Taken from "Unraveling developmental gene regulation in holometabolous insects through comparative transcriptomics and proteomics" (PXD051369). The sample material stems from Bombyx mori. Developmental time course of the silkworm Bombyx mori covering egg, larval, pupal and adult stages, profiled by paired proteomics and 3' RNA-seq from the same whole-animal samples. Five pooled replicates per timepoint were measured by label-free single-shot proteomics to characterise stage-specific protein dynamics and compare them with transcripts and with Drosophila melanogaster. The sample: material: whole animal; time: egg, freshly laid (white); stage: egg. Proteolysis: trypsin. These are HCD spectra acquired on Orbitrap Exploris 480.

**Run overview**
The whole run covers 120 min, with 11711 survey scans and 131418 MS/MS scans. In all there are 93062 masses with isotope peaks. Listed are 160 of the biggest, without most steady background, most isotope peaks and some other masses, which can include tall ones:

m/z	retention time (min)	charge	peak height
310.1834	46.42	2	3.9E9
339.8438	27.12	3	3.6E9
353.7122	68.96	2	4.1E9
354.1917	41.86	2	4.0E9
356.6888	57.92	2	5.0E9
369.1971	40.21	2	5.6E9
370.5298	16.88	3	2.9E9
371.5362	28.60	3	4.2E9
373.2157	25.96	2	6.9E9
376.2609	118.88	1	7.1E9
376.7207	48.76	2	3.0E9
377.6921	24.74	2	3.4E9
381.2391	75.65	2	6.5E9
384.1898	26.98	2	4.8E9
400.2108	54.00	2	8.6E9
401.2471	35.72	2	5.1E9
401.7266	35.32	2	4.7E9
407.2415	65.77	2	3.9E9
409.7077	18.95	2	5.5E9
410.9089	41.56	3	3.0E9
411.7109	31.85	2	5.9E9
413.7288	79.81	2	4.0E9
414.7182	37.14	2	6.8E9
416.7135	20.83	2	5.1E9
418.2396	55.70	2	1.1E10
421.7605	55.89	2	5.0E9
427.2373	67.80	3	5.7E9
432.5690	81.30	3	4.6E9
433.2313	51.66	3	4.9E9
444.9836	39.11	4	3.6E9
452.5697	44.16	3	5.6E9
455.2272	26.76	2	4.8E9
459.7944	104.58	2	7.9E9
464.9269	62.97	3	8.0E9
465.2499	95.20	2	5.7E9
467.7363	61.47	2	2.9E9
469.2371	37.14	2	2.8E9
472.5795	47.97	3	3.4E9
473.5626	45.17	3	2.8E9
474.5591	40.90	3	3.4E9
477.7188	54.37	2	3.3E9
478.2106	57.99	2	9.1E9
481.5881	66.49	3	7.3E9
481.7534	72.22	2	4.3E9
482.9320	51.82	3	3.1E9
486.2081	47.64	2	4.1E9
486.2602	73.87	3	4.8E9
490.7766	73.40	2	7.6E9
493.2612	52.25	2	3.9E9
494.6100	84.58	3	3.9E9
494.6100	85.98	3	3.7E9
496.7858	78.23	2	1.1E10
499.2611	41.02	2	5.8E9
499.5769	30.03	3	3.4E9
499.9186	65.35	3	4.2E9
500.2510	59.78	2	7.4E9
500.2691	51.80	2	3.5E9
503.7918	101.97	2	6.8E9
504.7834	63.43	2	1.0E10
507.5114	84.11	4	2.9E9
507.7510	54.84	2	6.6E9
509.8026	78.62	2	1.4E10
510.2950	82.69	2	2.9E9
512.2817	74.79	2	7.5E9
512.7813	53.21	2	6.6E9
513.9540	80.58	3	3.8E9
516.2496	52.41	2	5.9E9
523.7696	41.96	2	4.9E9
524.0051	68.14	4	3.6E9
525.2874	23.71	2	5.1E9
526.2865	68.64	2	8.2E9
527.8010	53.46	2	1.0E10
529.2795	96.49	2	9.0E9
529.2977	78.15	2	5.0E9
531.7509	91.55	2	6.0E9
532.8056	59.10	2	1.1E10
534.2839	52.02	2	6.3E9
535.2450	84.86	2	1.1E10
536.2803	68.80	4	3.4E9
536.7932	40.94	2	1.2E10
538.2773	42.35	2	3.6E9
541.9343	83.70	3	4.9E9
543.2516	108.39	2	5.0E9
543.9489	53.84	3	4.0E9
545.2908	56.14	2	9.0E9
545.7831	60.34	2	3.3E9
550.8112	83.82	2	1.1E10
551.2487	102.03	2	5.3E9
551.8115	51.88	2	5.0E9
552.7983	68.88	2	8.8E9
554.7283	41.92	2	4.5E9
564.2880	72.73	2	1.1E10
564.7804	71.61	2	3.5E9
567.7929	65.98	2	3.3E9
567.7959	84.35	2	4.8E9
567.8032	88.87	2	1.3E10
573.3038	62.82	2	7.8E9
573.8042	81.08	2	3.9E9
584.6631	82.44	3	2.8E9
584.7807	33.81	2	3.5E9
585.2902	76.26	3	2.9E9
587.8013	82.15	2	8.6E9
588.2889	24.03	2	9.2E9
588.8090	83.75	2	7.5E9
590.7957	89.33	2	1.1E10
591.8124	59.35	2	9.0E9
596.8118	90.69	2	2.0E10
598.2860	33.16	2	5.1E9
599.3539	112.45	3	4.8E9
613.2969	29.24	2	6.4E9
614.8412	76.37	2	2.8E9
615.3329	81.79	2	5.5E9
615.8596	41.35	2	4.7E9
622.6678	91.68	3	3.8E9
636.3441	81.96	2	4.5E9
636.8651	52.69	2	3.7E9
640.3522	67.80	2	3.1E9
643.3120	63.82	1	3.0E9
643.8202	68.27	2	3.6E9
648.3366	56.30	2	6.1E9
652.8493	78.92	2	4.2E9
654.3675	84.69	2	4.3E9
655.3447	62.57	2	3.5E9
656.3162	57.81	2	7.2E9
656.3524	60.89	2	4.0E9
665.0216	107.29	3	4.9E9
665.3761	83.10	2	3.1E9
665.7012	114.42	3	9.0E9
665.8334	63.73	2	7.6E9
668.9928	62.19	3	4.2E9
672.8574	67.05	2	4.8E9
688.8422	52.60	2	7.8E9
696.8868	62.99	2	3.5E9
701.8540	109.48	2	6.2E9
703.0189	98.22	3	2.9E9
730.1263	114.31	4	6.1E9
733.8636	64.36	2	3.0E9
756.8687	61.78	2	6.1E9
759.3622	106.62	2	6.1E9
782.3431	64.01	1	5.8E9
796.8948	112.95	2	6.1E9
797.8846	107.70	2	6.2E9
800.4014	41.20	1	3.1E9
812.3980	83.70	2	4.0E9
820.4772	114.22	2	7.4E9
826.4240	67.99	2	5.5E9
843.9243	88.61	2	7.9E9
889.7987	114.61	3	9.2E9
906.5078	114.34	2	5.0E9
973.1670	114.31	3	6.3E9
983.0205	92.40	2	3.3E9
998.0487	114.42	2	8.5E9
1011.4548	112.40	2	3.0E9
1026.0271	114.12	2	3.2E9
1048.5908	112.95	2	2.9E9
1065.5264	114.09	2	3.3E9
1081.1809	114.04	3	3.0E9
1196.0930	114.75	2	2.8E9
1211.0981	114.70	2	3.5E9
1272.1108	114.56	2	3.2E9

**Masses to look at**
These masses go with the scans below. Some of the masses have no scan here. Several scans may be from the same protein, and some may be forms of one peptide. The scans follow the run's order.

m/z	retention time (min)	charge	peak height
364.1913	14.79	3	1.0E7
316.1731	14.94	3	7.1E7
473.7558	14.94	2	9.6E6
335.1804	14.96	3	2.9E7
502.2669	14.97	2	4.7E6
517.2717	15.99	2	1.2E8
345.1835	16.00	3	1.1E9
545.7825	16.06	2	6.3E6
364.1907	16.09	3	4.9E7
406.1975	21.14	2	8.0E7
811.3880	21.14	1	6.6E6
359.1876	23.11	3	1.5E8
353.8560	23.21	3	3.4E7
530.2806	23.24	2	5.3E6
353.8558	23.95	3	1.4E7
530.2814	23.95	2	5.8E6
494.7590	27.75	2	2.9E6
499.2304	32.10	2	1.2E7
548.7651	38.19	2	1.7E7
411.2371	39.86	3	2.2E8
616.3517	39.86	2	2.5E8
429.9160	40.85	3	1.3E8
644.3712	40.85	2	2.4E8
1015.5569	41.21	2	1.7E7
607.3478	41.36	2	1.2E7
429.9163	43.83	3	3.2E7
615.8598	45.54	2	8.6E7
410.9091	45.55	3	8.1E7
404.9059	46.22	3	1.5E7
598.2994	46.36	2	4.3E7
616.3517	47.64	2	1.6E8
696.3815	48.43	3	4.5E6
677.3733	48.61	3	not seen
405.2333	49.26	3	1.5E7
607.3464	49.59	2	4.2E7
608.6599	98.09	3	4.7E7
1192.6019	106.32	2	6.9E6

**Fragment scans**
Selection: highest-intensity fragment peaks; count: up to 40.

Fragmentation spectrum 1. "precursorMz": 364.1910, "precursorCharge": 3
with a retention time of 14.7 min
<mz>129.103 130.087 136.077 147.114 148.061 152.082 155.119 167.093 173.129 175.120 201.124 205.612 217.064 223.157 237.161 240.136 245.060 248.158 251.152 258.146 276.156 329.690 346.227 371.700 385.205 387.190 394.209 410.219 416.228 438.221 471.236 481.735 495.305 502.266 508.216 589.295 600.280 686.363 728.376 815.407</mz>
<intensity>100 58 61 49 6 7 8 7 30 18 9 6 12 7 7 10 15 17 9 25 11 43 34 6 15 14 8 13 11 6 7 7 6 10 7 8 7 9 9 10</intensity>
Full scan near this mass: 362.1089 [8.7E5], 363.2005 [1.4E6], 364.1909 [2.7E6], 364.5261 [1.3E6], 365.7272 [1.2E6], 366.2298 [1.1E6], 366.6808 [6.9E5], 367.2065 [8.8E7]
Fragment matches: 129.10 = y1-H2O, 130.09 = y1-NH3, 136.08 = Imm-Y, 147.11 = y1, 205.61 = b3^2+, 258.15 = y2-H2O, 276.16 = y2, 387.19 = y3-H2O, 410.22 = b3, 438.22 = y6^2+, 471.24 = internal H(+57.02)LY, 502.27 = y7^2+, 600.28 = internal H(+57.02)LYE, 686.36 = b5, 815.41 = b6
Peptide call: SKH(+57.02)LYEEK
Confidence: tentative
Also possible: SK(+57.02)HLYEEK (speculative)
Positional isomers that this scan does not fully resolve.
From: Low molecular mass lipoprotein 3 (LP3, Q00802) (or a close relative), if the peptide is right

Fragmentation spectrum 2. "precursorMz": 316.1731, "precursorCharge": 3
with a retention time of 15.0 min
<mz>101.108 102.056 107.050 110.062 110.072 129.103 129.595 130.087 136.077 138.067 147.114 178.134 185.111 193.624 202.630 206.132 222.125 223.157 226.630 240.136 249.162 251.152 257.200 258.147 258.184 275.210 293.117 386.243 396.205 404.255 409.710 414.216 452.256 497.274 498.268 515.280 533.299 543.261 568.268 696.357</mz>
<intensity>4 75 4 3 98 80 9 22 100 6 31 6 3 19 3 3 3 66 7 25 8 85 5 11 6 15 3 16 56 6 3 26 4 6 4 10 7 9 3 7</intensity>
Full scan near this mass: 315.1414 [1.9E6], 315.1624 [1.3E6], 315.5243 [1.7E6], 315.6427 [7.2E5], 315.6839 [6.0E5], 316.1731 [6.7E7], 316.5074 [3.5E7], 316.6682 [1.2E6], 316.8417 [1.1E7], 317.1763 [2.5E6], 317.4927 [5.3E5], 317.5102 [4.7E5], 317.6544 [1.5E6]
Fragment matches: 101.11 = Imm-K, 102.06 = Imm-E, 110.07 = Imm-H, 129.10 = y1-H2O, 129.60 = y2-NH3^2+, 130.09 = y1-NH3, 136.08 = Imm-Y, 147.11 = y1, 193.62 = y3-H2O^2+, 202.63 = y3^2+, 223.16 = a2, 251.15 = b2, 257.20 = y2-H2O, 258.15 = y4-H2O^2+, 258.18 = y2-NH3, 275.21 = y2, 293.12 = internal YE, 386.24 = y3-H2O, 396.21 = b3-H2O, 404.26 = y3, 414.22 = b3, 533.30 = y4, 543.26 = b4, 696.36 = y5
Peptide call: HLYEEKK
Confidence: firm
Also possible: none in contention
From: Low molecular mass lipoprotein 3 (LP3, Q00802) (or a close relative)

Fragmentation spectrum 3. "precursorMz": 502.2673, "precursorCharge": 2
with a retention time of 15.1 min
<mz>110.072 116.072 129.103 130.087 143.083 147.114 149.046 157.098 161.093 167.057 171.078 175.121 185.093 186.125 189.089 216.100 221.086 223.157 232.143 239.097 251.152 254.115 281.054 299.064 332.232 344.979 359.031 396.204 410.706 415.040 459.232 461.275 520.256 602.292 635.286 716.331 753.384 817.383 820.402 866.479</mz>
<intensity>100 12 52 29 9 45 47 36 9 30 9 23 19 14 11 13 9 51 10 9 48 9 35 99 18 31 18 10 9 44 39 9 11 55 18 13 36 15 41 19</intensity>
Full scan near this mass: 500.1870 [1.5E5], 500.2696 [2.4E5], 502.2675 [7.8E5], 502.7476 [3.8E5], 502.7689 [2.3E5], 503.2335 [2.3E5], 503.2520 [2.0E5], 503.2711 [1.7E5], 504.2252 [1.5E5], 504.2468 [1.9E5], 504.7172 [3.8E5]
Relative to scan 2, the neutral mass is about 57.02 Da heavier. The peaks in common include that scan's b2 and y1. Shifted by that mass: scan 2's y2 to 332.23, y3 to 461.28, y5 to 753.38.
Fragment matches: 110.07 = Imm-H, 129.10 = y1-H2O, 130.09 = y1-NH3, 147.11 = y1, 223.16 = a2, 251.15 = b2, 332.23 = y2, 396.20 = b3-H2O, 461.28 = y3, 753.38 = y5
Peptide call: HLYEEK(+57.02)K
Confidence: good
Also possible: none in contention
From: Low molecular mass lipoprotein 3 (LP3, Q00802) (or a close relative)

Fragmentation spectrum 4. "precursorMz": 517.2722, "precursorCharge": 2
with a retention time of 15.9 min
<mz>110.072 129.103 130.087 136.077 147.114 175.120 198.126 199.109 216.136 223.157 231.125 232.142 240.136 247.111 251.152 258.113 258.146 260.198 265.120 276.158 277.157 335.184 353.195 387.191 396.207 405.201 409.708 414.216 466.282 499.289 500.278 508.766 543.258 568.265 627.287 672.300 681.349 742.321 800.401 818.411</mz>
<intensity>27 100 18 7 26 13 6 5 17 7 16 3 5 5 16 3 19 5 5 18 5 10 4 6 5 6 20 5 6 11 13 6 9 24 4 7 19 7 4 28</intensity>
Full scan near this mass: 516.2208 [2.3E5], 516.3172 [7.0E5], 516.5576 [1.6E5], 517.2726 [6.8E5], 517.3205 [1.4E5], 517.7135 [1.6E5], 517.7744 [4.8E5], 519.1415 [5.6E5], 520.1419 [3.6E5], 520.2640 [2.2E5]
Fragment matches: 110.07 = Imm-H, 129.10 = y1-H2O, 130.09 = y1-NH3, 136.08 = Imm-Y, 147.11 = y1, 198.13 = b2-H2O, 199.11 = b2-NH3, 216.14 = b2, 223.16 = internal HL-CO, 251.15 = internal HL, 258.15 = y2-H2O, 276.16 = y2, 277.16 = internal LY, 335.18 = b3-H2O, 353.20 = b3, 387.19 = y3-H2O, 405.20 = y3, 409.71 = y6^2+, 414.22 = internal HLY, 466.28 = b4, 543.26 = internal HLYE, 568.27 = y4, 681.35 = y5, 800.40 = y6-H2O, 818.41 = y6
Peptide call: SKHLYEEK
Confidence: firm
Also possible: none in contention
From: Low molecular mass lipoprotein 3 (LP3, Q00802) (or a close relative)

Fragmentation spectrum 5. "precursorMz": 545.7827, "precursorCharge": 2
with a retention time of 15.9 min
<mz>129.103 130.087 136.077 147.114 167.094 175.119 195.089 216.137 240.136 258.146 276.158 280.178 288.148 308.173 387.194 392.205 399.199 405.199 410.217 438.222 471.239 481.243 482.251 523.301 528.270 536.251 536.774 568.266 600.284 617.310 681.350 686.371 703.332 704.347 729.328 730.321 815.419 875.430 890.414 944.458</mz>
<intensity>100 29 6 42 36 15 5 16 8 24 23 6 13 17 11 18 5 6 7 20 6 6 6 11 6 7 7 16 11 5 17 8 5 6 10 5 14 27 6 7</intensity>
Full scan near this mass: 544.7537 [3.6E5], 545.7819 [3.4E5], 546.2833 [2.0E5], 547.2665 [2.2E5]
Against scan 4, the neutral mass is about 57.02 Da heavier. Recurring here: that scan's b2, y1, y2, y3, y4 and y5. Moved by the same mass, divided by the ion's charge: scan 4's b3 to 410.22, b4 to 523.30, y6 to 875.43, y6^2+ to 438.22.
Fragment matches: 129.10 = y1-H2O, 130.09 = y1-NH3, 136.08 = Imm-Y, 147.11 = y1, 216.14 = b2, 258.15 = y2-H2O, 276.16 = y2, 280.18 = internal H(+57.02)L-CO, 308.17 = internal H(+57.02)L, 387.19 = y3-H2O, 392.21 = b3-H2O, 399.20 = b6-H2O^2+, 405.20 = y3, 410.22 = b3, 438.22 = y6^2+, 471.24 = internal H(+57.02)LY, 523.30 = b4, 536.77 = precursor-H2O^2+, 568.27 = y4, 600.28 = internal H(+57.02)LYE, 681.35 = y5, 686.37 = b5, 815.42 = b6, 875.43 = y6, 944.46 = b7
Peptide call: SKH(+57.02)LYEEK
Confidence: good
Also possible: none in contention
From: Low molecular mass lipoprotein 3 (LP3, Q00802) (or a close relative)

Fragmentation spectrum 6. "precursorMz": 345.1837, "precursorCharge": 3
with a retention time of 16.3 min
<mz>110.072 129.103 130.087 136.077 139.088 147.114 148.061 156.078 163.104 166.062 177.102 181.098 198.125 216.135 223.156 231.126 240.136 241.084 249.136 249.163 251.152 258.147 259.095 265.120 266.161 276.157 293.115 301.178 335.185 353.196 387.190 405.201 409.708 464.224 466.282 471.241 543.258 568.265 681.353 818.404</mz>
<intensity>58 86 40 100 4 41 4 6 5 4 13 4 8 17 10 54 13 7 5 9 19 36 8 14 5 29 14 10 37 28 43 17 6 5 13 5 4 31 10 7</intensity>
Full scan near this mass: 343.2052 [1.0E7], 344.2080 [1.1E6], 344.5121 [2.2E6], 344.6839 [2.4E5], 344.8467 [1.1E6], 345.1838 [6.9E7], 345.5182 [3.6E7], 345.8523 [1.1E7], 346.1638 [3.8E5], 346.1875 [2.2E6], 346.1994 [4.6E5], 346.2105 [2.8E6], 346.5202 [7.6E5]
The same neutral mass as scan 4, in a different charge state and at about the same time. Recurring here: scan 4's b4, y1, y2, y3, y4, y5, y6 and y6^2+.
Fragment matches: 110.07 = Imm-H, 129.10 = y1-H2O, 130.09 = y1-NH3, 136.08 = Imm-Y, 147.11 = y1, 177.10 = b3^2+, 198.13 = b2-H2O, 216.14 = b2, 223.16 = internal HL-CO, 241.08 = internal EE-H2O, 251.15 = internal HL, 258.15 = y2-H2O, 259.10 = internal EE, 265.12 = internal YE-CO, 266.16 = internal KH, 276.16 = y2, 293.12 = internal YE, 335.19 = b3-H2O, 353.20 = b3, 387.19 = y3-H2O, 405.20 = y3, 409.71 = y6^2+, 466.28 = b4, 543.26 = internal HLYE, 568.27 = y4, 681.35 = y5, 818.40 = y6
Peptide call: SKHLYEEK
Confidence: firm
Also possible: none in contention
From: Low molecular mass lipoprotein 3 (LP3, Q00802) (or a close relative)

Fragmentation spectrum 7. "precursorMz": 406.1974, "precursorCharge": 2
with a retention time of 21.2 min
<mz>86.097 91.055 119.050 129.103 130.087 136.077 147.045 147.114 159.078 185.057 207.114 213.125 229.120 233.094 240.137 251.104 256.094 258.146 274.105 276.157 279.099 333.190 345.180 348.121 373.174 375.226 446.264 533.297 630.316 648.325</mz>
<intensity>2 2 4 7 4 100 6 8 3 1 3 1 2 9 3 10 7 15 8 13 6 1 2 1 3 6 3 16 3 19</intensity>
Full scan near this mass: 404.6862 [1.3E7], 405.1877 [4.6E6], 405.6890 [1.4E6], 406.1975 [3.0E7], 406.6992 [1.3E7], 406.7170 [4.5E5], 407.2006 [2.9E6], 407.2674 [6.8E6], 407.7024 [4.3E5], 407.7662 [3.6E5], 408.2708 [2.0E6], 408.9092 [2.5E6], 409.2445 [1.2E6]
Fragment matches: 129.10 = y1-H2O, 130.09 = y1-NH3, 136.08 = Imm-Y, 147.11 = y1, 159.08 = internal SA, 229.12 = internal VE, 251.10 = a2, 256.09 = internal DSA-H2O, 258.15 = y2-H2O, 274.11 = internal DSA, 276.16 = y2, 279.10 = b2, 348.12 = b3-H2O, 373.17 = internal DSAV, 375.23 = y3, 446.26 = y4, 533.30 = y5, 630.32 = y6-H2O, 648.33 = y6
Peptide call: YDSAVEK
Confidence: firm
Also possible: none in contention
From: Low molecular mass lipoprotein 3 (LP3, Q00802) (or a close relative)

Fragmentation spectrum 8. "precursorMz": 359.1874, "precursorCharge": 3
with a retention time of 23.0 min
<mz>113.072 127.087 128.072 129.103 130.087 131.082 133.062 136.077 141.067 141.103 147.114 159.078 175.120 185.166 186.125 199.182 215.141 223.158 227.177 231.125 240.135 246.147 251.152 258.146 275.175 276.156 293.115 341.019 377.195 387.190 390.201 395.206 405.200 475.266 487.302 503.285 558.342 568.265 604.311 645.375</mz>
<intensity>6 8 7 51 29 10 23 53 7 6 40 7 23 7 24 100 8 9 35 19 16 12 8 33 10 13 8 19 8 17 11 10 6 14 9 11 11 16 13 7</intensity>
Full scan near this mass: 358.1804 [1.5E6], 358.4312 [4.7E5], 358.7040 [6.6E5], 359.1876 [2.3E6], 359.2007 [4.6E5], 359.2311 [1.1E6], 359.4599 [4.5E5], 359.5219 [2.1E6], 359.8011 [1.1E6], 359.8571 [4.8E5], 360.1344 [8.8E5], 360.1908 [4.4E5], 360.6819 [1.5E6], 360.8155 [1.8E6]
Compared with scan 5, this peptide measures about 15.01 Da lighter. The peaks in common include scan 5's y1, y2, y3 and y4. Moved by the same mass: that scan's b3 to 395.21.
Fragment matches: 129.10 = y1-H2O, 130.09 = y1-NH3, 136.08 = Imm-Y, 147.11 = y1, 240.14 = b2-H2O, 258.15 = b2, 276.16 = y2, 377.20 = b3-H2O, 387.19 = y3-H2O, 395.21 = b3, 405.20 = y3, 568.27 = y4
Peptide call: (+42.01)-SKHLYEEK
Confidence: fair
Also possible: none in contention
From: Low molecular mass lipoprotein 3 (LP3, Q00802) (or a close relative), if the peptide is right

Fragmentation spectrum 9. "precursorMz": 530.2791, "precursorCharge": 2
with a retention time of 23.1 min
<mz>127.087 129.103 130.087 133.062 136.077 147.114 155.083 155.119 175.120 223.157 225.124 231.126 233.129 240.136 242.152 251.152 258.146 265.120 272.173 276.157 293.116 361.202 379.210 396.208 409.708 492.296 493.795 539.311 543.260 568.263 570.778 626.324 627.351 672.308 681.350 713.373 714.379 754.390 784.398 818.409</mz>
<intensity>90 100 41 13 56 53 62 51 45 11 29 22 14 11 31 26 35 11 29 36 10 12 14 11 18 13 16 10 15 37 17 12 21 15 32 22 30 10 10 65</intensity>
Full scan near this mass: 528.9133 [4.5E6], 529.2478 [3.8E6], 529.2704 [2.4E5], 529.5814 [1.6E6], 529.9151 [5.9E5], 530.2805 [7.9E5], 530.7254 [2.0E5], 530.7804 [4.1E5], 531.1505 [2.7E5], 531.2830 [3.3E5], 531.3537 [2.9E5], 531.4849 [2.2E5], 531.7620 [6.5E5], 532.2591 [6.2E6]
Relative to scan 4, the neutral mass is about 26.01 Da heavier. Recurring here: that scan's y1, y2, y4, y5, y6 and y6^2+. Shifted by that mass: scan 4's b2 to 242.15, b3 to 379.21, b4 to 492.30.
Fragment matches: 129.10 = y1-H2O, 130.09 = y1-NH3, 136.08 = Imm-Y, 147.11 = y1, 223.16 = internal HL-CO, 225.12 = b2-NH3, 242.15 = b2, 251.15 = internal HL, 258.15 = y2-H2O, 265.12 = internal YE-CO, 276.16 = y2, 293.12 = internal YE, 361.20 = b3-H2O, 379.21 = b3, 409.71 = y6^2+, 492.30 = b4, 543.26 = internal HLYE, 568.26 = y4, 681.35 = y5, 784.40 = b6, 818.41 = y6
Peptide call: (+26.02)-SKHLYEEK
Confidence: fair
Also possible: none in contention
From: Low molecular mass lipoprotein 3 (LP3, Q00802) (or a close relative), if the peptide is right

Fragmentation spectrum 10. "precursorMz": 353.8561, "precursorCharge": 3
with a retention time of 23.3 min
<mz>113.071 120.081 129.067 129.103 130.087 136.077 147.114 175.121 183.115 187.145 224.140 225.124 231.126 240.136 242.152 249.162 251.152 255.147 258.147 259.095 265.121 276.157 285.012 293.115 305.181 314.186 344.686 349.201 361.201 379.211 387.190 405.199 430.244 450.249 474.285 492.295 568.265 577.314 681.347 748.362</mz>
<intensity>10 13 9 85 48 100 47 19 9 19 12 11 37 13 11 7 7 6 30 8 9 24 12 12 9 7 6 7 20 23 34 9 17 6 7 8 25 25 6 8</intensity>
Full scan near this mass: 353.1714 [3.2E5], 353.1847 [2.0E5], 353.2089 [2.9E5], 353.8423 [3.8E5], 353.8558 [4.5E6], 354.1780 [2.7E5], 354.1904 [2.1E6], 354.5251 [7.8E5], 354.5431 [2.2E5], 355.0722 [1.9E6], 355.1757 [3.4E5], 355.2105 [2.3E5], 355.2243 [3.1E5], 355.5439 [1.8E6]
Relative to scan 4, the neutral mass is about 26.02 Da heavier. Shared peaks include scan 4's y1, y2, y3, y4 and y5. Shifted by that mass: that scan's b2 to 242.15, b3 to 379.21, b4 to 492.30.
Fragment matches: 129.10 = y1-H2O, 130.09 = y1-NH3, 136.08 = Imm-Y, 147.11 = y1, 224.14 = b2-H2O, 225.12 = b2-NH3, 242.15 = b2, 251.15 = internal HL, 258.15 = y2-H2O, 259.10 = internal EE, 265.12 = internal YE-CO, 276.16 = y2, 293.12 = internal YE, 361.20 = b3-H2O, 379.21 = b3, 387.19 = y3-H2O, 405.20 = y3, 474.29 = b4-H2O, 492.30 = b4, 568.27 = y4, 681.35 = y5
Peptide call: (+26.02)-SKHLYEEK
Confidence: good
Also possible: none in contention
From: Low molecular mass lipoprotein 3 (LP3, Q00802) (or a close relative)

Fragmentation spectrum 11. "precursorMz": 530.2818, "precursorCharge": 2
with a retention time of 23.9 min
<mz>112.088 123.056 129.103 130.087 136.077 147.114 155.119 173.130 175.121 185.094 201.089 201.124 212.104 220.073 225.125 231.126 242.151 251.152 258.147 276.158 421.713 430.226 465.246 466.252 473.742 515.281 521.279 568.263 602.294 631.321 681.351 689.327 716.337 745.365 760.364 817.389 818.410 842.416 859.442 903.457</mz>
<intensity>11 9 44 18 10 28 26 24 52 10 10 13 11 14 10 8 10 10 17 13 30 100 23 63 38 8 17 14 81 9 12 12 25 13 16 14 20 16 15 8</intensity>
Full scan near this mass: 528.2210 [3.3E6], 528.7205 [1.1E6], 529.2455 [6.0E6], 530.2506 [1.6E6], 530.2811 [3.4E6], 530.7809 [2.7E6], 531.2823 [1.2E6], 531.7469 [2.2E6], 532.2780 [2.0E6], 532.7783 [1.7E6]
The same neutral mass as scan 10, at another charge. Shared peaks include scan 10's b2, y1, y2, y4 and y5.
Fragment matches: 129.10 = y1-H2O, 130.09 = y1-NH3, 136.08 = Imm-Y, 147.11 = y1, 225.13 = b2-NH3, 242.15 = b2, 258.15 = y2-H2O, 276.16 = y2, 465.25 = y7-NH3^2+, 521.28 = precursor-H2O^2+, 568.26 = y4, 681.35 = y5, 818.41 = y6
Peptide call: (+26.02)-SKHLYEEK
Confidence: good
Also possible: none in contention
From: Low molecular mass lipoprotein 3 (LP3, Q00802) (or a close relative)

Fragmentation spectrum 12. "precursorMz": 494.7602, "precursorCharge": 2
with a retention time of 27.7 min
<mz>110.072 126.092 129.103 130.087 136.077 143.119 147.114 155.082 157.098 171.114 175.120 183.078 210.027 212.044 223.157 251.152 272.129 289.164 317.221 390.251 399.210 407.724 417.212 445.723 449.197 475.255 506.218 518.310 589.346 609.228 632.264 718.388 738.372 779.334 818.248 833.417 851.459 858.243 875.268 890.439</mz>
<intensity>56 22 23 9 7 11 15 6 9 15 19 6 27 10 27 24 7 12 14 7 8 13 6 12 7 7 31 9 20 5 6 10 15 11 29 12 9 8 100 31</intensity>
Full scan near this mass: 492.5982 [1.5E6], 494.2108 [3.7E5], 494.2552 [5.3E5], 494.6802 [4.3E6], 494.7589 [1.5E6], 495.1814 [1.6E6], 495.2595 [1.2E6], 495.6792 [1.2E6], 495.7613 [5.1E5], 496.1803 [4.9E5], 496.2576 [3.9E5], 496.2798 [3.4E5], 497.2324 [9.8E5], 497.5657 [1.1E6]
Relative to scan 3, the neutral mass is about 15.01 Da lighter. Recurring here: scan 3's b2 and y1. Moved by the same mass: scan 3's y2 to 317.22, y5 to 738.37.
Fragment matches: 110.07 = Imm-H, 126.09 = Imm-K(ac)-NH3, 129.10 = y1-H2O, 130.09 = y1-NH3, 136.08 = Imm-Y, 143.12 = Imm-K(ac), 147.11 = y1, 223.16 = a2, 251.15 = b2, 317.22 = y2, 738.37 = y5, 851.46 = y6
Peptide call: HLYEEK(+42.01)K
Confidence: good
Also possible: none in contention
From: Low molecular mass lipoprotein 3 (LP3, Q00802) (or a close relative)

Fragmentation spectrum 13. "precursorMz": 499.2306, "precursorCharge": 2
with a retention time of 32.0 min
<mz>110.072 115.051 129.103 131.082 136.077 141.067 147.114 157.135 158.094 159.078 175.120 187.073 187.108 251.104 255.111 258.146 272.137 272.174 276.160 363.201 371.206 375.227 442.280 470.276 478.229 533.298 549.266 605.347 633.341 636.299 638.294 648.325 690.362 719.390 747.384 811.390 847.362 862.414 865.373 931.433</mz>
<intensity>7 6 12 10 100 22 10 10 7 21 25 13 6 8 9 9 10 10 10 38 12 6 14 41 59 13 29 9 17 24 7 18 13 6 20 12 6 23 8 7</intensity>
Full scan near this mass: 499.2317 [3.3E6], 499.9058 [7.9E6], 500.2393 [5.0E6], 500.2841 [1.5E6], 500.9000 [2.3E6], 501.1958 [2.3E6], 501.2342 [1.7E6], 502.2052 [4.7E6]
Against scan 7, this peptide measures about 186.07 Da heavier. Shared peaks include that scan's y1, y2, y3, y5 and y6.
Fragment matches: 129.10 = y1-H2O, 136.08 = Imm-Y, 147.11 = y1, 159.08 = a2, 187.07 = b2, 258.15 = y2-H2O, 276.16 = y2, 375.23 = y3, 533.30 = y5, 648.33 = y6, 811.39 = y7
Peptide call: ADYDSAVEK
Confidence: firm
Also possible: none in contention
From: Low molecular mass lipoprotein 3 (LP3, Q00802) (or a close relative)

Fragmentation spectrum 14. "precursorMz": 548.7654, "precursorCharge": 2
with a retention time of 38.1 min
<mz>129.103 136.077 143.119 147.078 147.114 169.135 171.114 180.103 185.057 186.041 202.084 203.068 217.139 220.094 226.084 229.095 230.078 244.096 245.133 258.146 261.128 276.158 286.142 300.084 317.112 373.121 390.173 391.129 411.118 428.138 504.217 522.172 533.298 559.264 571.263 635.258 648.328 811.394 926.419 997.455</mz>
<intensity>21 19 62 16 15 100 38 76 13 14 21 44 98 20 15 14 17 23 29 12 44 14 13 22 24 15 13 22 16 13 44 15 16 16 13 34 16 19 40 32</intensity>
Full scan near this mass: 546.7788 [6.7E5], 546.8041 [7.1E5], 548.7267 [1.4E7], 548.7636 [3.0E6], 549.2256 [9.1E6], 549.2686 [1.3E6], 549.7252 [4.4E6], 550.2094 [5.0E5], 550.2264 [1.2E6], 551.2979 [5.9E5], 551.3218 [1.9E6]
Against scan 13, the neutral mass is about 99.07 Da heavier. The peaks in common include scan 13's y1, y2, y5, y6 and y7. Moved by the same mass: that scan's b2 to 286.14 (b3 here).
Fragment matches: 129.10 = y1-H2O, 136.08 = Imm-Y, 143.12 = a2, 147.11 = y1, 171.11 = b2, 258.15 = a3, 276.16 = y2, 286.14 = b3, 533.30 = y5, 648.33 = y6, 811.39 = y7, 926.42 = y8, 997.46 = y9
Peptide call: VADYDSAVEK
Confidence: firm
Also possible: none in contention
From: Low molecular mass lipoprotein 3 (LP3, Q00802) (or a close relative)

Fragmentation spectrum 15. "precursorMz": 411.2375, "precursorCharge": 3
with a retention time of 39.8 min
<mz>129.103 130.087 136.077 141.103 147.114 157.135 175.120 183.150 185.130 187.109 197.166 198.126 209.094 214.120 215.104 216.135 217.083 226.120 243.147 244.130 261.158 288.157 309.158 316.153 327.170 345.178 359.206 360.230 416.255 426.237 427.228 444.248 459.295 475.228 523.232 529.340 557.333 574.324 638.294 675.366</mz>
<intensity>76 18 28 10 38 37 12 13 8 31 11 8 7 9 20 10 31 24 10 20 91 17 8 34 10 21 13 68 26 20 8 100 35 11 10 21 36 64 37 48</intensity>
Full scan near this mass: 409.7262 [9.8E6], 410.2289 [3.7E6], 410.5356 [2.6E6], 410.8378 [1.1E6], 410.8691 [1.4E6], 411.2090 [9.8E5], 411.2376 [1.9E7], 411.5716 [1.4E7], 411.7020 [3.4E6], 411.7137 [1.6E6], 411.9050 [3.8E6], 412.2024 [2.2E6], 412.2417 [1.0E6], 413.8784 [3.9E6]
Fragment matches: 129.10 = y1-H2O, 130.09 = y1-NH3, 147.11 = y1, 187.11 = internal N(+0.98)V-CO, 198.13 = b2-H2O, 214.12 = internal VN, 215.10 = internal N(+0.98)V, 216.14 = b2, 217.08 = internal SE, 243.15 = y2-H2O, 244.13 = y2-NH3, 261.16 = y2, 316.15 = internal SEV, 327.17 = b3-H2O, 345.18 = b3, 360.23 = y3, 416.26 = a4, 426.24 = b4-H2O, 444.25 = b4, 459.30 = y4, 529.34 = a5, 557.33 = b5, 574.32 = y5, 675.37 = y6
Peptide call: KSEVITN(+0.98)VVNK
Confidence: firm
Also possible: none in contention
From: Low molecular mass lipoprotein 3 (LP3, Q00802) (or a close relative)

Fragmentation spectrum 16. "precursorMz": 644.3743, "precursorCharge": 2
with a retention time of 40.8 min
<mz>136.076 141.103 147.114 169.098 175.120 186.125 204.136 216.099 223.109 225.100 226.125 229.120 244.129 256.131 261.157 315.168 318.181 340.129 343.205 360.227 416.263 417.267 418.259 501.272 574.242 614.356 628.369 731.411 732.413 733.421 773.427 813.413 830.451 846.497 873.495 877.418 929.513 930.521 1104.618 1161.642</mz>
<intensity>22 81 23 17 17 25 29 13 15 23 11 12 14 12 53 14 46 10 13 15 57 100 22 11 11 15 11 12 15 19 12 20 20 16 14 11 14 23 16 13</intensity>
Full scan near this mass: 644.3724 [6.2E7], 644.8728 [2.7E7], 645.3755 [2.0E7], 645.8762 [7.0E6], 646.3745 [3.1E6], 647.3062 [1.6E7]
Relative to scan 15, this peptide measures about 56.04 Da heavier. The peaks in common include that scan's y1, y2 and y3.
Fragment matches: 147.11 = y1, 244.13 = y2-NH3, 256.13 = b2-NH3, 261.16 = y2, 360.23 = y3, 501.27 = b4, 614.36 = b5
Peptide call: K(+57.02)SEVITNVVNK
Confidence: good
Also possible: none in contention
From: Low molecular mass lipoprotein 3 (LP3, Q00802) (or a close relative)

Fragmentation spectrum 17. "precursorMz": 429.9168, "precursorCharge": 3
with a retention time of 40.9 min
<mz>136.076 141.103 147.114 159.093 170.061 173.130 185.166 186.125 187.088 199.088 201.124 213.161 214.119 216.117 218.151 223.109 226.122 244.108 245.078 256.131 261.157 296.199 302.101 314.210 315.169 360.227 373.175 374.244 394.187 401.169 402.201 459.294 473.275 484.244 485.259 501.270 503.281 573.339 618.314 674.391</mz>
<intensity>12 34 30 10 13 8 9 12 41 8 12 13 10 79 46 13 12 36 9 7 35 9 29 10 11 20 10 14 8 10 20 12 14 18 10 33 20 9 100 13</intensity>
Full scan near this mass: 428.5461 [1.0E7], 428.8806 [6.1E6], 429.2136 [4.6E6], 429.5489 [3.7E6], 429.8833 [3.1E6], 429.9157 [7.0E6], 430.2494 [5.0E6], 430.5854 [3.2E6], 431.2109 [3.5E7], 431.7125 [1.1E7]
The same neutral mass as scan 16, at another charge and at about the same time. Shared peaks include scan 16's b4, y1, y2 and y3.
Fragment matches: 147.11 = y1, 256.13 = b2-NH3, 261.16 = y2, 296.20 = internal VIT-H2O, 314.21 = internal VIT, 315.17 = internal TNV, 360.23 = y3, 402.20 = b3, 459.29 = y4, 473.28 = a4, 484.24 = b4-NH3, 501.27 = b4, 573.34 = y5, 674.39 = y6
Peptide call: K(+57.02)SEVITNVVNK
Confidence: tentative
Also possible: (+57.02)-KSEVITNVVNK (speculative)
Positional isomers that this scan does not fully resolve.
From: Low molecular mass lipoprotein 3 (LP3, Q00802) (or a close relative)

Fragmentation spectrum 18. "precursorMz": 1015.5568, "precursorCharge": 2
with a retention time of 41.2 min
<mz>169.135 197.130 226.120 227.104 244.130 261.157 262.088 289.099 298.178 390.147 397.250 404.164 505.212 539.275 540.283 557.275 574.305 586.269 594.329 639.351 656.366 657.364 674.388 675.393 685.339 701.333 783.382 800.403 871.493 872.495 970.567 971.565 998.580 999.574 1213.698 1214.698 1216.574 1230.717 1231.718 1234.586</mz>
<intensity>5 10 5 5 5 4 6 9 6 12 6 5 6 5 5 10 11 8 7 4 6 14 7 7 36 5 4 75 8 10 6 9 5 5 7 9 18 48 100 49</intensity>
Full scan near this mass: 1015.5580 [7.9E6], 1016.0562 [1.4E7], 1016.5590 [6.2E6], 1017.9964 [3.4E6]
Fragment matches: 244.13 = y2-NH3, 261.16 = y2, 656.37 = y6-H2O, 657.36 = y6-NH3, 674.39 = y6, 783.38 = b6-NH3, 800.40 = b6, 1213.70 = y11-NH3, 1214.70 = y11-NH3 isotope, 1230.72 = y11
Peptide call: HLYEEKKSEVITNVVNK
Confidence: tentative
Also possible: none in contention
From: Low molecular mass lipoprotein 3 (LP3, Q00802) (or a close relative), if the peptide is right

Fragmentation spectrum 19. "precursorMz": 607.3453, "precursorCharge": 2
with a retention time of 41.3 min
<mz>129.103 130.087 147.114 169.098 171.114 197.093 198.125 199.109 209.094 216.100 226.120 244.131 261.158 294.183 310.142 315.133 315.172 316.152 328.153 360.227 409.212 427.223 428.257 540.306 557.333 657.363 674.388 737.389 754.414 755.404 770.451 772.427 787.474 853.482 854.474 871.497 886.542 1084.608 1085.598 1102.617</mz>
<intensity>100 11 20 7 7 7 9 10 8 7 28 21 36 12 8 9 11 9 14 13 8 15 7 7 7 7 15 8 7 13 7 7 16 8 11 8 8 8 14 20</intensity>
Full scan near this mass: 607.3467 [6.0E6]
Fragment matches: none
Peptide call: no peptide assigned

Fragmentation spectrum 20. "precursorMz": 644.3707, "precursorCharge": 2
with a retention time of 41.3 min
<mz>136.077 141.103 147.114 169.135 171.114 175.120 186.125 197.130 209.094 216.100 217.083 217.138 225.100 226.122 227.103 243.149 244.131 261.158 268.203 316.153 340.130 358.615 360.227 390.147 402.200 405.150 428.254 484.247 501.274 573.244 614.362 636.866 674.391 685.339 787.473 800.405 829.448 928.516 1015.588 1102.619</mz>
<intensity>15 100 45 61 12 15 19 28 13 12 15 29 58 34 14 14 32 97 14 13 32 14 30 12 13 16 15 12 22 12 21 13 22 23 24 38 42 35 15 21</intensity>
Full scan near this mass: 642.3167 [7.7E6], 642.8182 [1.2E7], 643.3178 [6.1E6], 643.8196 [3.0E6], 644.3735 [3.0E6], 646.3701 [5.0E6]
Same precursor as scan 16 and at about the same time. Shared peaks include that scan's b4, b5, y1, y2 and y3.
Fragment matches: 147.11 = y1, 216.10 = internal TN, 217.08 = internal SE, 243.15 = y2-H2O, 244.13 = y2-NH3, 261.16 = y2, 316.15 = internal SEV, 360.23 = y3, 402.20 = b3, 428.25 = internal VITN, 484.25 = b4-NH3, 501.27 = b4, 614.36 = b5, 674.39 = y6, 787.47 = y7, 829.45 = b7, 928.52 = b8, 1015.59 = y9, 1102.62 = y10
Peptide call: K(+57.02)SEVITNVVNK
Confidence: fair
Also possible: (+57.02)-KSEVITNVVNK (speculative)
Positional isomers that this scan does not fully resolve.
From: Low molecular mass lipoprotein 3 (LP3, Q00802) (or a close relative)

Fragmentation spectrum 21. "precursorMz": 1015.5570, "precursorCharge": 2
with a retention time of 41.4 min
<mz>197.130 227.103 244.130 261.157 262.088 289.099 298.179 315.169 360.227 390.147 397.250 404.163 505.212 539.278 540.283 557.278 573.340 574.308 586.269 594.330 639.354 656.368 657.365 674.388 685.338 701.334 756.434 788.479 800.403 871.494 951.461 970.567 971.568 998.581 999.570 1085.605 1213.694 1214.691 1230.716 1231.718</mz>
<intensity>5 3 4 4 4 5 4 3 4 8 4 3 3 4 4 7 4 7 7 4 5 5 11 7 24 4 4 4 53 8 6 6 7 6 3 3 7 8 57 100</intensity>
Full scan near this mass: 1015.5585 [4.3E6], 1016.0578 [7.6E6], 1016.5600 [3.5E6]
Fragment matches: 244.13 = y2-NH3, 261.16 = y2, 315.17 = internal TNV, 360.23 = y3, 573.34 = y5, 657.37 = y6-NH3, 674.39 = y6, 800.40 = b6, 1213.69 = y11-NH3, 1214.69 = y11-NH3 isotope, 1230.72 = y11
Peptide call: HLYEEKKSEVITNVVNK
Confidence: good
Also possible: none in contention
From: Low molecular mass lipoprotein 3 (LP3, Q00802) (or a close relative)

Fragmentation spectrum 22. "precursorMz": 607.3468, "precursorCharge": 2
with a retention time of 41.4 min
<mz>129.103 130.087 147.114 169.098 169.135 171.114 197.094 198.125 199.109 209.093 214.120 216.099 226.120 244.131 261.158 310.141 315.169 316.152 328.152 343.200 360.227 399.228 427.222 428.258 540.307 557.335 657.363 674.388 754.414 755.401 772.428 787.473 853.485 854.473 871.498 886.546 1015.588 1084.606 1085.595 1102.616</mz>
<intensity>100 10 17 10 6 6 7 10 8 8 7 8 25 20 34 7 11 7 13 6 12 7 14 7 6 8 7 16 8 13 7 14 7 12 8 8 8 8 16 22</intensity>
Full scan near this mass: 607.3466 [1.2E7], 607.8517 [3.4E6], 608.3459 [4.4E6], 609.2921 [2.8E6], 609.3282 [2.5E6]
Fragment matches: none
Peptide call: not identified

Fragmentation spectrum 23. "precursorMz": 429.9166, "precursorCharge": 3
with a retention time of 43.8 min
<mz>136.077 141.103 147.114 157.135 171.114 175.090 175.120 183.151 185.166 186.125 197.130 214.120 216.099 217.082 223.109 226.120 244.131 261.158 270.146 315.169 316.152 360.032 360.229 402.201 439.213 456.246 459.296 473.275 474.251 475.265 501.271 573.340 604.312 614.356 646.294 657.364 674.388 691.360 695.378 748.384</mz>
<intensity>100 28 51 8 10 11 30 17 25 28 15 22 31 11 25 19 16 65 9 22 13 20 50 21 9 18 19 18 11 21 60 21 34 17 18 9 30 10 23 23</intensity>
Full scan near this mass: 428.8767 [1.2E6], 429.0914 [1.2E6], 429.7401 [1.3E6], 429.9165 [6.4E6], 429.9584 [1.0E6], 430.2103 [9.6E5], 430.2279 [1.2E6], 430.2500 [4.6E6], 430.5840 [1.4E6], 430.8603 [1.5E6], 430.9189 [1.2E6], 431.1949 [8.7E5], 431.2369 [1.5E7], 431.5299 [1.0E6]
The same neutral mass as scan 16, in a different charge state, but 3 min later. Recurring here: that scan's b4, b5, y1, y2 and y3.
Fragment matches: 147.11 = y1, 244.13 = y2-NH3, 261.16 = y2, 315.17 = internal TNV, 316.15 = internal SEV, 360.23 = y3, 402.20 = b3, 456.25 = b8-NH3^2+, 459.30 = y4, 473.28 = a4, 501.27 = b4, 573.34 = y5, 614.36 = b5, 657.36 = y6-NH3, 674.39 = y6
Peptide call: K(+57.02)SEVITNVVNK
Confidence: fair
Also possible: (+57.02)-KSEVITNVVNK (speculative)
Positional isomers that this scan does not fully resolve.
From: Low molecular mass lipoprotein 3 (LP3, Q00802) (or a close relative)

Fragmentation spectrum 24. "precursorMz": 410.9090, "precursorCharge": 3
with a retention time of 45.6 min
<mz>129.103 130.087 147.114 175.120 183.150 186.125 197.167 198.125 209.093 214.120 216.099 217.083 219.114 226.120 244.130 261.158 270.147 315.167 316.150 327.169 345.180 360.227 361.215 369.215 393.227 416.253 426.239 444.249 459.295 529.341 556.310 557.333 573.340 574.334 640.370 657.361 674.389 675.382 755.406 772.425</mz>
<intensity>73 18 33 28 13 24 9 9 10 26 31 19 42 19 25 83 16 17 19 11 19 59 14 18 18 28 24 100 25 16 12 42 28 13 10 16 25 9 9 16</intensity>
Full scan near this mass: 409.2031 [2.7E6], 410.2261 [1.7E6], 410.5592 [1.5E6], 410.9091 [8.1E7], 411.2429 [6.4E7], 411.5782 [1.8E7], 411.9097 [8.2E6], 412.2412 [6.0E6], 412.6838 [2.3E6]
Relative to scan 16, this peptide measures about 57.03 Da lighter. Recurring here: that scan's y1, y2 and y3. Moved by the same mass: that scan's b4 to 444.25, b5 to 557.33.
Fragment matches: 129.10 = y1-H2O, 130.09 = y1-NH3, 147.11 = y1, 186.13 = internal NV-CO, 198.13 = b2-H2O, 214.12 = internal NV, 216.10 = internal TN, 217.08 = internal SE, 244.13 = y2-NH3, 261.16 = y2, 315.17 = internal TNV, 327.17 = b3-H2O, 345.18 = b3, 360.23 = y3, 416.25 = a4, 426.24 = b4-H2O, 444.25 = b4, 459.30 = y4, 529.34 = a5, 556.31 = y5-NH3, 557.33 = b5, 573.34 = y5, 640.37 = b6-H2O, 657.36 = y6-NH3, 674.39 = y6, 755.41 = b7-NH3, 772.43 = b7
Peptide call: KSEVITNVVNK
Confidence: firm
Also possible: none in contention
From: Low molecular mass lipoprotein 3 (LP3, Q00802) (or a close relative)

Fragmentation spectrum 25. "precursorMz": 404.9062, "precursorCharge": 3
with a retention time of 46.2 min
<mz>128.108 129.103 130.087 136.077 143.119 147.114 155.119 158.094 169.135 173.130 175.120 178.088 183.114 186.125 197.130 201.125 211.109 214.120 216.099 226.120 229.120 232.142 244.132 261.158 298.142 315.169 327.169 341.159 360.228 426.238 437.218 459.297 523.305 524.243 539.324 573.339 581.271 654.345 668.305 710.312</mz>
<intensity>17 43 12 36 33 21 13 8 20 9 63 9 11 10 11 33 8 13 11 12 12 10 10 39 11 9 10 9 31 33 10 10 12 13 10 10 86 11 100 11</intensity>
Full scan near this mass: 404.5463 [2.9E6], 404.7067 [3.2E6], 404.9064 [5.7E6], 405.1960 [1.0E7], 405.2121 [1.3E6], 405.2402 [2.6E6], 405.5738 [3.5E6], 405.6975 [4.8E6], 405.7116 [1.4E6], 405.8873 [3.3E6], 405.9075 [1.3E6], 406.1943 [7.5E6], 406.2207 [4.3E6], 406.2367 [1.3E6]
Fragment matches: 129.10 = y1-H2O, 130.09 = y1-NH3, 147.11 = y1, 244.13 = y2-NH3, 261.16 = y2, 298.14 = internal S(-18.01)EV, 315.17 = internal TNV, 327.17 = b3, 360.23 = y3, 426.24 = b4, 459.30 = y4, 539.32 = b5, 573.34 = y5
Peptide call: KS(-18.01)EVITNVVNK
Confidence: tentative
Also possible: KSE(-18.01)VITNVVNK (speculative)
Positional isomers that this scan does not fully resolve.
From: Low molecular mass lipoprotein 3 (LP3, Q00802) (or a close relative)

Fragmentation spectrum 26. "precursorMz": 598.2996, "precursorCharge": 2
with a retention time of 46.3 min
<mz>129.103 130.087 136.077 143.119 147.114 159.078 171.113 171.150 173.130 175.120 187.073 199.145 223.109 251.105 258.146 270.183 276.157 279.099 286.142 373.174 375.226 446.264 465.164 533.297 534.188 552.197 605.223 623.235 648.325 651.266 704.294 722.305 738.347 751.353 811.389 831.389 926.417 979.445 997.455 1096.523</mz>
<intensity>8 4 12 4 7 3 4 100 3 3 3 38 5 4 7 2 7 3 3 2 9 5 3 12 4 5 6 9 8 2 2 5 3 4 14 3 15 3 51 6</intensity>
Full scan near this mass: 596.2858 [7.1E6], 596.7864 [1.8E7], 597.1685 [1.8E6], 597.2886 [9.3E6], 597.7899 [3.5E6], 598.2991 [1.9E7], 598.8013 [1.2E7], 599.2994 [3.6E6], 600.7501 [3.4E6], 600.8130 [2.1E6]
Compared with scan 14, this peptide measures about 99.07 Da heavier. The peaks in common include that scan's y1, y2, y5, y6, y7, y8 and y9. Moved by the same mass: scan 14's b2 to 270.18 (b3 here).
Fragment matches: 129.10 = y1-H2O, 130.09 = y1-NH3, 136.08 = Imm-Y, 143.12 = internal VA-CO, 147.11 = y1, 159.08 = internal SA, 171.11 = internal VA, 171.15 = a2, 187.07 = internal AD, 199.15 = b2, 251.11 = internal DY-CO, 258.15 = y2-H2O, 270.18 = b3, 276.16 = y2, 279.10 = internal DY, 286.14 = internal VAD, 373.17 = internal DSAV, 375.23 = y3, 446.26 = y4, 465.16 = internal ADYD, 533.30 = y5, 648.33 = y6, 811.39 = y7, 926.42 = y8, 979.45 = y9-H2O, 997.46 = y9, 1096.52 = y10
Peptide call: VVADYDSAVEK
Confidence: firm
Also possible: none in contention
From: Low molecular mass lipoprotein 3 (LP3, Q00802) (or a close relative)

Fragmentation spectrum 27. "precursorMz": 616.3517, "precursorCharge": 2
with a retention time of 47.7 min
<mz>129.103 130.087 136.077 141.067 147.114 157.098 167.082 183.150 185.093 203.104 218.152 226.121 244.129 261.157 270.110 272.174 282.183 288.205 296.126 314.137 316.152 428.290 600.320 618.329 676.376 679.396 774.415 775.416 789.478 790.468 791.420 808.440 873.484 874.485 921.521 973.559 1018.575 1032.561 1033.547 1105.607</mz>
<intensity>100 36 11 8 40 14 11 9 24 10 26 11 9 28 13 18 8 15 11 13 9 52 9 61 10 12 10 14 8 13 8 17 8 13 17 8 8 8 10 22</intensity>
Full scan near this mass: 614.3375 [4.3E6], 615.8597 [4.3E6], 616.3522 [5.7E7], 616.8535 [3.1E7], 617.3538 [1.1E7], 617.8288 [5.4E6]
Fragment matches: 129.10 = y1-H2O, 130.09 = y1-NH3, 147.11 = y1, 244.13 = y2-NH3, 261.16 = y2
Peptide call: KSEVITN(+0.98)VVNK
Confidence: tentative
Also possible: KSEVITNVVN(+0.98)K (speculative)
Positional isomers that this scan does not fully resolve.
From: Low molecular mass lipoprotein 3 (LP3, Q00802) (or a close relative), if the peptide is right

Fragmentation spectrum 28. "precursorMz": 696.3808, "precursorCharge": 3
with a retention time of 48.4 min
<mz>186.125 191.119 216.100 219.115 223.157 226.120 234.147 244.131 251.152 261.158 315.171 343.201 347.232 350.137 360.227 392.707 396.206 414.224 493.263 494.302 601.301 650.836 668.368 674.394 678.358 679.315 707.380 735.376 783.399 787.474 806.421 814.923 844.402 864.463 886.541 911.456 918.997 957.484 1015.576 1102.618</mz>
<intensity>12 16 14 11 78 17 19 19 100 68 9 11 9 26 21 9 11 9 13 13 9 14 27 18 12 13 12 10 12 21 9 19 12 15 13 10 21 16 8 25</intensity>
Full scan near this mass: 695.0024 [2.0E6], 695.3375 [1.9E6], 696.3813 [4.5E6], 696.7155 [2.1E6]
Fragment matches: 216.10 = internal TN, 223.16 = a2, 244.13 = y2-NH3, 251.15 = b2, 261.16 = y2, 315.17 = internal EK(+57.02), 343.20 = y3-NH3, 360.23 = y3, 396.21 = b3-H2O, 493.26 = b7^2+, 601.30 = b9^2+, 650.84 = b10^2+, 674.39 = y6, 707.38 = b11^2+, 787.47 = y7, 814.92 = b13^2+, 864.46 = b14^2+, 886.54 = y8, 919.00 = y15^2+, 1102.62 = y10
Peptide call: HLYEEK(+57.02)KSEVITNVVNK
Confidence: speculative
Also possible: HLYEEKK(+57.02)SEVITNVVNK (speculative)
Positional isomers that this scan does not fully resolve.
From: Low molecular mass lipoprotein 3 (LP3, Q00802) (or a close relative), if the peptide is right

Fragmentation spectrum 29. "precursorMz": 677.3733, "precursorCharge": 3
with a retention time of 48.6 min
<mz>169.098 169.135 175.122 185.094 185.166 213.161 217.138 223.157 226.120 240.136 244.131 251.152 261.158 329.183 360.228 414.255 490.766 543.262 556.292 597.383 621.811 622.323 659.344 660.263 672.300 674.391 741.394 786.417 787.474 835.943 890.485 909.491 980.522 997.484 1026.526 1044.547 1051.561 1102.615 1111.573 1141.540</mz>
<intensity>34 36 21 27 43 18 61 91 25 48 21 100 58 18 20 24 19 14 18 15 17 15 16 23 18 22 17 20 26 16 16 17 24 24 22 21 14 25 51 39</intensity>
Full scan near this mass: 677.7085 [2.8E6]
The same neutral mass as scan 21, in a different charge state, but 7 min later. Shared peaks include scan 21's y2, y3 and y6.
Fragment matches: 185.17 = internal VI-CO, 213.16 = internal VI, 223.16 = a2, 244.13 = y2-NH3, 251.15 = b2, 261.16 = y2, 329.18 = y6-NH3^2+, 360.23 = y3, 543.26 = b4, 622.32 = b10^2+, 672.30 = b5, 674.39 = y6, 786.42 = b13^2+, 787.47 = y7, 835.94 = b14^2+, 890.49 = y15^2+, 1102.62 = y10
Peptide call: HLYEEKKSEVITNVVNK
Confidence: firm
Also possible: none in contention
From: Low molecular mass lipoprotein 3 (LP3, Q00802) (or a close relative)

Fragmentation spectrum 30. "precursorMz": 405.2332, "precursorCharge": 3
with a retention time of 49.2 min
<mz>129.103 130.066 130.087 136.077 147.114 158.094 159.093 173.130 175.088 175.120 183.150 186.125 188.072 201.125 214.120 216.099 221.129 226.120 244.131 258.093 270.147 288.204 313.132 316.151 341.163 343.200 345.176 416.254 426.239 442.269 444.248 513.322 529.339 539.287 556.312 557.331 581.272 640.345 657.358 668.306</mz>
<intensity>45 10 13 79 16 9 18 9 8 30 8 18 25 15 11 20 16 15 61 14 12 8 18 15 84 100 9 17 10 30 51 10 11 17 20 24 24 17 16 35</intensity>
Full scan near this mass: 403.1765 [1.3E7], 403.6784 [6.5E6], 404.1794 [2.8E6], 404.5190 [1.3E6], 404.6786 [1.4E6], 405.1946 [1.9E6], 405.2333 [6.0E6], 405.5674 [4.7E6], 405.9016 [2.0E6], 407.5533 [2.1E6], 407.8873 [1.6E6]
Against scan 24, this peptide measures about 17.03 Da lighter. Recurring here: that scan's b3, b4, b5 and y1. Moved by the same mass: that scan's y2 to 244.13, y3 to 343.20, y4 to 442.27, y5 to 556.31, y6 to 657.36.
Fragment matches: 129.10 = y1-H2O, 130.09 = y1-NH3, 147.11 = y1, 226.12 = y2-H2O, 244.13 = y2, 270.15 = y5-NH3^2+, 316.15 = internal SEV, 343.20 = y3, 345.18 = b3, 416.25 = a4, 426.24 = b4-H2O, 442.27 = y4, 444.25 = b4, 529.34 = a5, 539.29 = y5-NH3, 556.31 = y5, 557.33 = b5, 657.36 = y6
Peptide call: KSEVITNVVN(-17.03)K
Confidence: fair
Also possible: none in contention
From: Low molecular mass lipoprotein 3 (LP3, Q00802) (or a close relative), if the peptide is right

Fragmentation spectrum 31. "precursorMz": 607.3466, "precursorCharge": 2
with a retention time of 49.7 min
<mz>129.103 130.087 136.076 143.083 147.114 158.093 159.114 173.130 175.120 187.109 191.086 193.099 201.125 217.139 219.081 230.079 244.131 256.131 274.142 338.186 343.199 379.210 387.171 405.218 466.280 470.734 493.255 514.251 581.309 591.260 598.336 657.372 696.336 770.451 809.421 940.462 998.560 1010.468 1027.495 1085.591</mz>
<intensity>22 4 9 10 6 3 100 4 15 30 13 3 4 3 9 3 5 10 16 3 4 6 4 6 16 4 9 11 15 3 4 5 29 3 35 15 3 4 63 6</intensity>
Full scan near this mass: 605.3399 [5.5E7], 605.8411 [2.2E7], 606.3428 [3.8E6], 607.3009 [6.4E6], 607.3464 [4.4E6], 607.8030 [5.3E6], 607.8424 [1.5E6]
Fragment matches: 129.10 = y1-H2O, 130.09 = y1-NH3, 147.11 = y1, 244.13 = y2, 343.20 = y3, 598.34 = precursor-H2O^2+, 770.45 = y7, 998.56 = y9, 1085.59 = y10
Peptide call: KSEVITNVVN(-17.03)K
Confidence: speculative
Also possible: none in contention
From: Low molecular mass lipoprotein 3 (LP3, Q00802) (or a close relative), if the peptide is right

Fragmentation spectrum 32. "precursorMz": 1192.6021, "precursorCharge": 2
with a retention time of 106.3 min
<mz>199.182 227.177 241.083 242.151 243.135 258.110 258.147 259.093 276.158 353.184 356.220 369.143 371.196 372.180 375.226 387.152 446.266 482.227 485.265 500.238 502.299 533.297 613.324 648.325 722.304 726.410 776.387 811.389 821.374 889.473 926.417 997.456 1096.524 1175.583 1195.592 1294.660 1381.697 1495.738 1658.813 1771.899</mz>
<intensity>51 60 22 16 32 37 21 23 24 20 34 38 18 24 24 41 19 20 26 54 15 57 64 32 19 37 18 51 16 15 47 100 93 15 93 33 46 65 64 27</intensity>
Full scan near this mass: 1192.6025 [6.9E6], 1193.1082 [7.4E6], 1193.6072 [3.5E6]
Compared with scan 26, the neutral mass is about 1188.60 Da heavier. Shared peaks include that scan's y3, y4, y5, y6, y7, y8, y9 and y10.
Fragment matches: 199.18 = a2, 227.18 = b2, 241.08 = internal EE-H2O, 242.15 = internal QL, 243.14 = internal LE, 258.11 = internal EQ, 258.15 = y2-H2O, 259.09 = internal EE, 276.16 = y2, 353.18 = internal EQL-H2O, 356.22 = b3, 369.14 = internal EEQ-H2O, 371.20 = internal EQL, 372.18 = internal LEE, 375.23 = y3, 387.15 = internal EEQ, 446.27 = y4, 485.27 = b4, 500.24 = internal LEEQ, 533.30 = y5, 613.32 = b5, 648.33 = y6, 726.41 = b6, 811.39 = y7, 889.47 = b7, 926.42 = y8, 997.46 = y9, 1096.52 = y10, 1195.59 = y11, 1294.66 = y12, 1381.70 = y13, 1495.74 = y14, 1658.81 = y15, 1771.90 = y16
Peptide call: ILEEQLYNSVVVADYDSAVEK
Confidence: firm
Also possible: none in contention
From: Low molecular mass lipoprotein 3 (LP3, Q00802) (or a close relative)

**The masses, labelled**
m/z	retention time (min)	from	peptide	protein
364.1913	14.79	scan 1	SKH(+57.02)LYEEK (uncertain)	LP3 (or a close relative), if the peptide is right
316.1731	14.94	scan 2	HLYEEKK	LP3 (or a close relative)
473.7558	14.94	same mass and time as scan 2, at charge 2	HLYEEKK	LP3 (or a close relative)
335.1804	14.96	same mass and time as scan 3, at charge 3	HLYEEK(+57.02)K	LP3 (or a close relative)
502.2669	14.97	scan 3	HLYEEK(+57.02)K	LP3 (or a close relative)
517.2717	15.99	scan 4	SKHLYEEK	LP3 (or a close relative)
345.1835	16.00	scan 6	SKHLYEEK	LP3 (or a close relative)
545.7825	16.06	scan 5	SKH(+57.02)LYEEK	LP3 (or a close relative)
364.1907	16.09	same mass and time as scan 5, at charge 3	SKH(+57.02)LYEEK	LP3 (or a close relative)
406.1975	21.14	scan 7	YDSAVEK	LP3 (or a close relative)
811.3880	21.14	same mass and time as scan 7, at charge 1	YDSAVEK	LP3 (or a close relative)
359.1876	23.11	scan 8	(+42.01)-SKHLYEEK (uncertain)	LP3 (or a close relative), if the peptide is right
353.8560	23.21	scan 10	(+26.02)-SKHLYEEK	LP3 (or a close relative)
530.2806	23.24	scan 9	(+26.02)-SKHLYEEK (uncertain)	LP3 (or a close relative), if the peptide is right
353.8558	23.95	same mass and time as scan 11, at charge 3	(+26.02)-SKHLYEEK	LP3 (or a close relative)
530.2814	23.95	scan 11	(+26.02)-SKHLYEEK	LP3 (or a close relative)
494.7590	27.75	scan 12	HLYEEK(+42.01)K	LP3 (or a close relative)
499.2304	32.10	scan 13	ADYDSAVEK	LP3 (or a close relative)
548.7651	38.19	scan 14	VADYDSAVEK	LP3 (or a close relative)
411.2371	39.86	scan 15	KSEVITN(+0.98)VVNK	LP3 (or a close relative)
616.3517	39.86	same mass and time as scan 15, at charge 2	KSEVITN(+0.98)VVNK	LP3 (or a close relative)
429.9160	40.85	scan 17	K(+57.02)SEVITNVVNK (site uncertain)	LP3 (or a close relative)
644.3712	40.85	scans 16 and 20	K(+57.02)SEVITNVVNK	LP3 (or a close relative)
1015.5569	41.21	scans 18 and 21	HLYEEKKSEVITNVVNK	LP3 (or a close relative)
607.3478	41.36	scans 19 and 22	unlabelled	-
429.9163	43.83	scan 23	K(+57.02)SEVITNVVNK (site uncertain)	LP3 (or a close relative)
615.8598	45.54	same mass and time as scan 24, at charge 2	KSEVITNVVNK	LP3 (or a close relative)
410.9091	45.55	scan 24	KSEVITNVVNK	LP3 (or a close relative)
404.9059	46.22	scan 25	KS(-18.01)EVITNVVNK (site uncertain)	LP3 (or a close relative)
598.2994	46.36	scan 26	VVADYDSAVEK	LP3 (or a close relative)
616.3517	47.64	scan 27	KSEVITN(+0.98)VVNK (only a guess)	LP3 (or a close relative), if the peptide is right
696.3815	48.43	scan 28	HLYEEK(+57.02)KSEVITNVVNK (only a guess)	LP3 (or a close relative), if the peptide is right
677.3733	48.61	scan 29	HLYEEKKSEVITNVVNK	LP3 (or a close relative)
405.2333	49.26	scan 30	KSEVITNVVN(-17.03)K (uncertain)	LP3 (or a close relative), if the peptide is right
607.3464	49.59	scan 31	KSEVITNVVN(-17.03)K (only a guess)	LP3 (or a close relative), if the peptide is right
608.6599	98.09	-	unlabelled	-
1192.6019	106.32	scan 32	ILEEQLYNSVVVADYDSAVEK	LP3 (or a close relative)

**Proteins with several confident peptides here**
- Scans 2, 3, 4, 5, 6, 7, 10, 11, 12, 13, 14, 15, 16, 17, 20, 21, 23, 24, 25, 26, 29 and 32: 9 peptides of Low molecular mass lipoprotein 3 (LP3, Q00802). These scans cover residues 26-65 of its 256 residues. Each could also come from a close relative. Scans 1, 8, 9, 18, 27, 28, 30 and 31 may belong here too.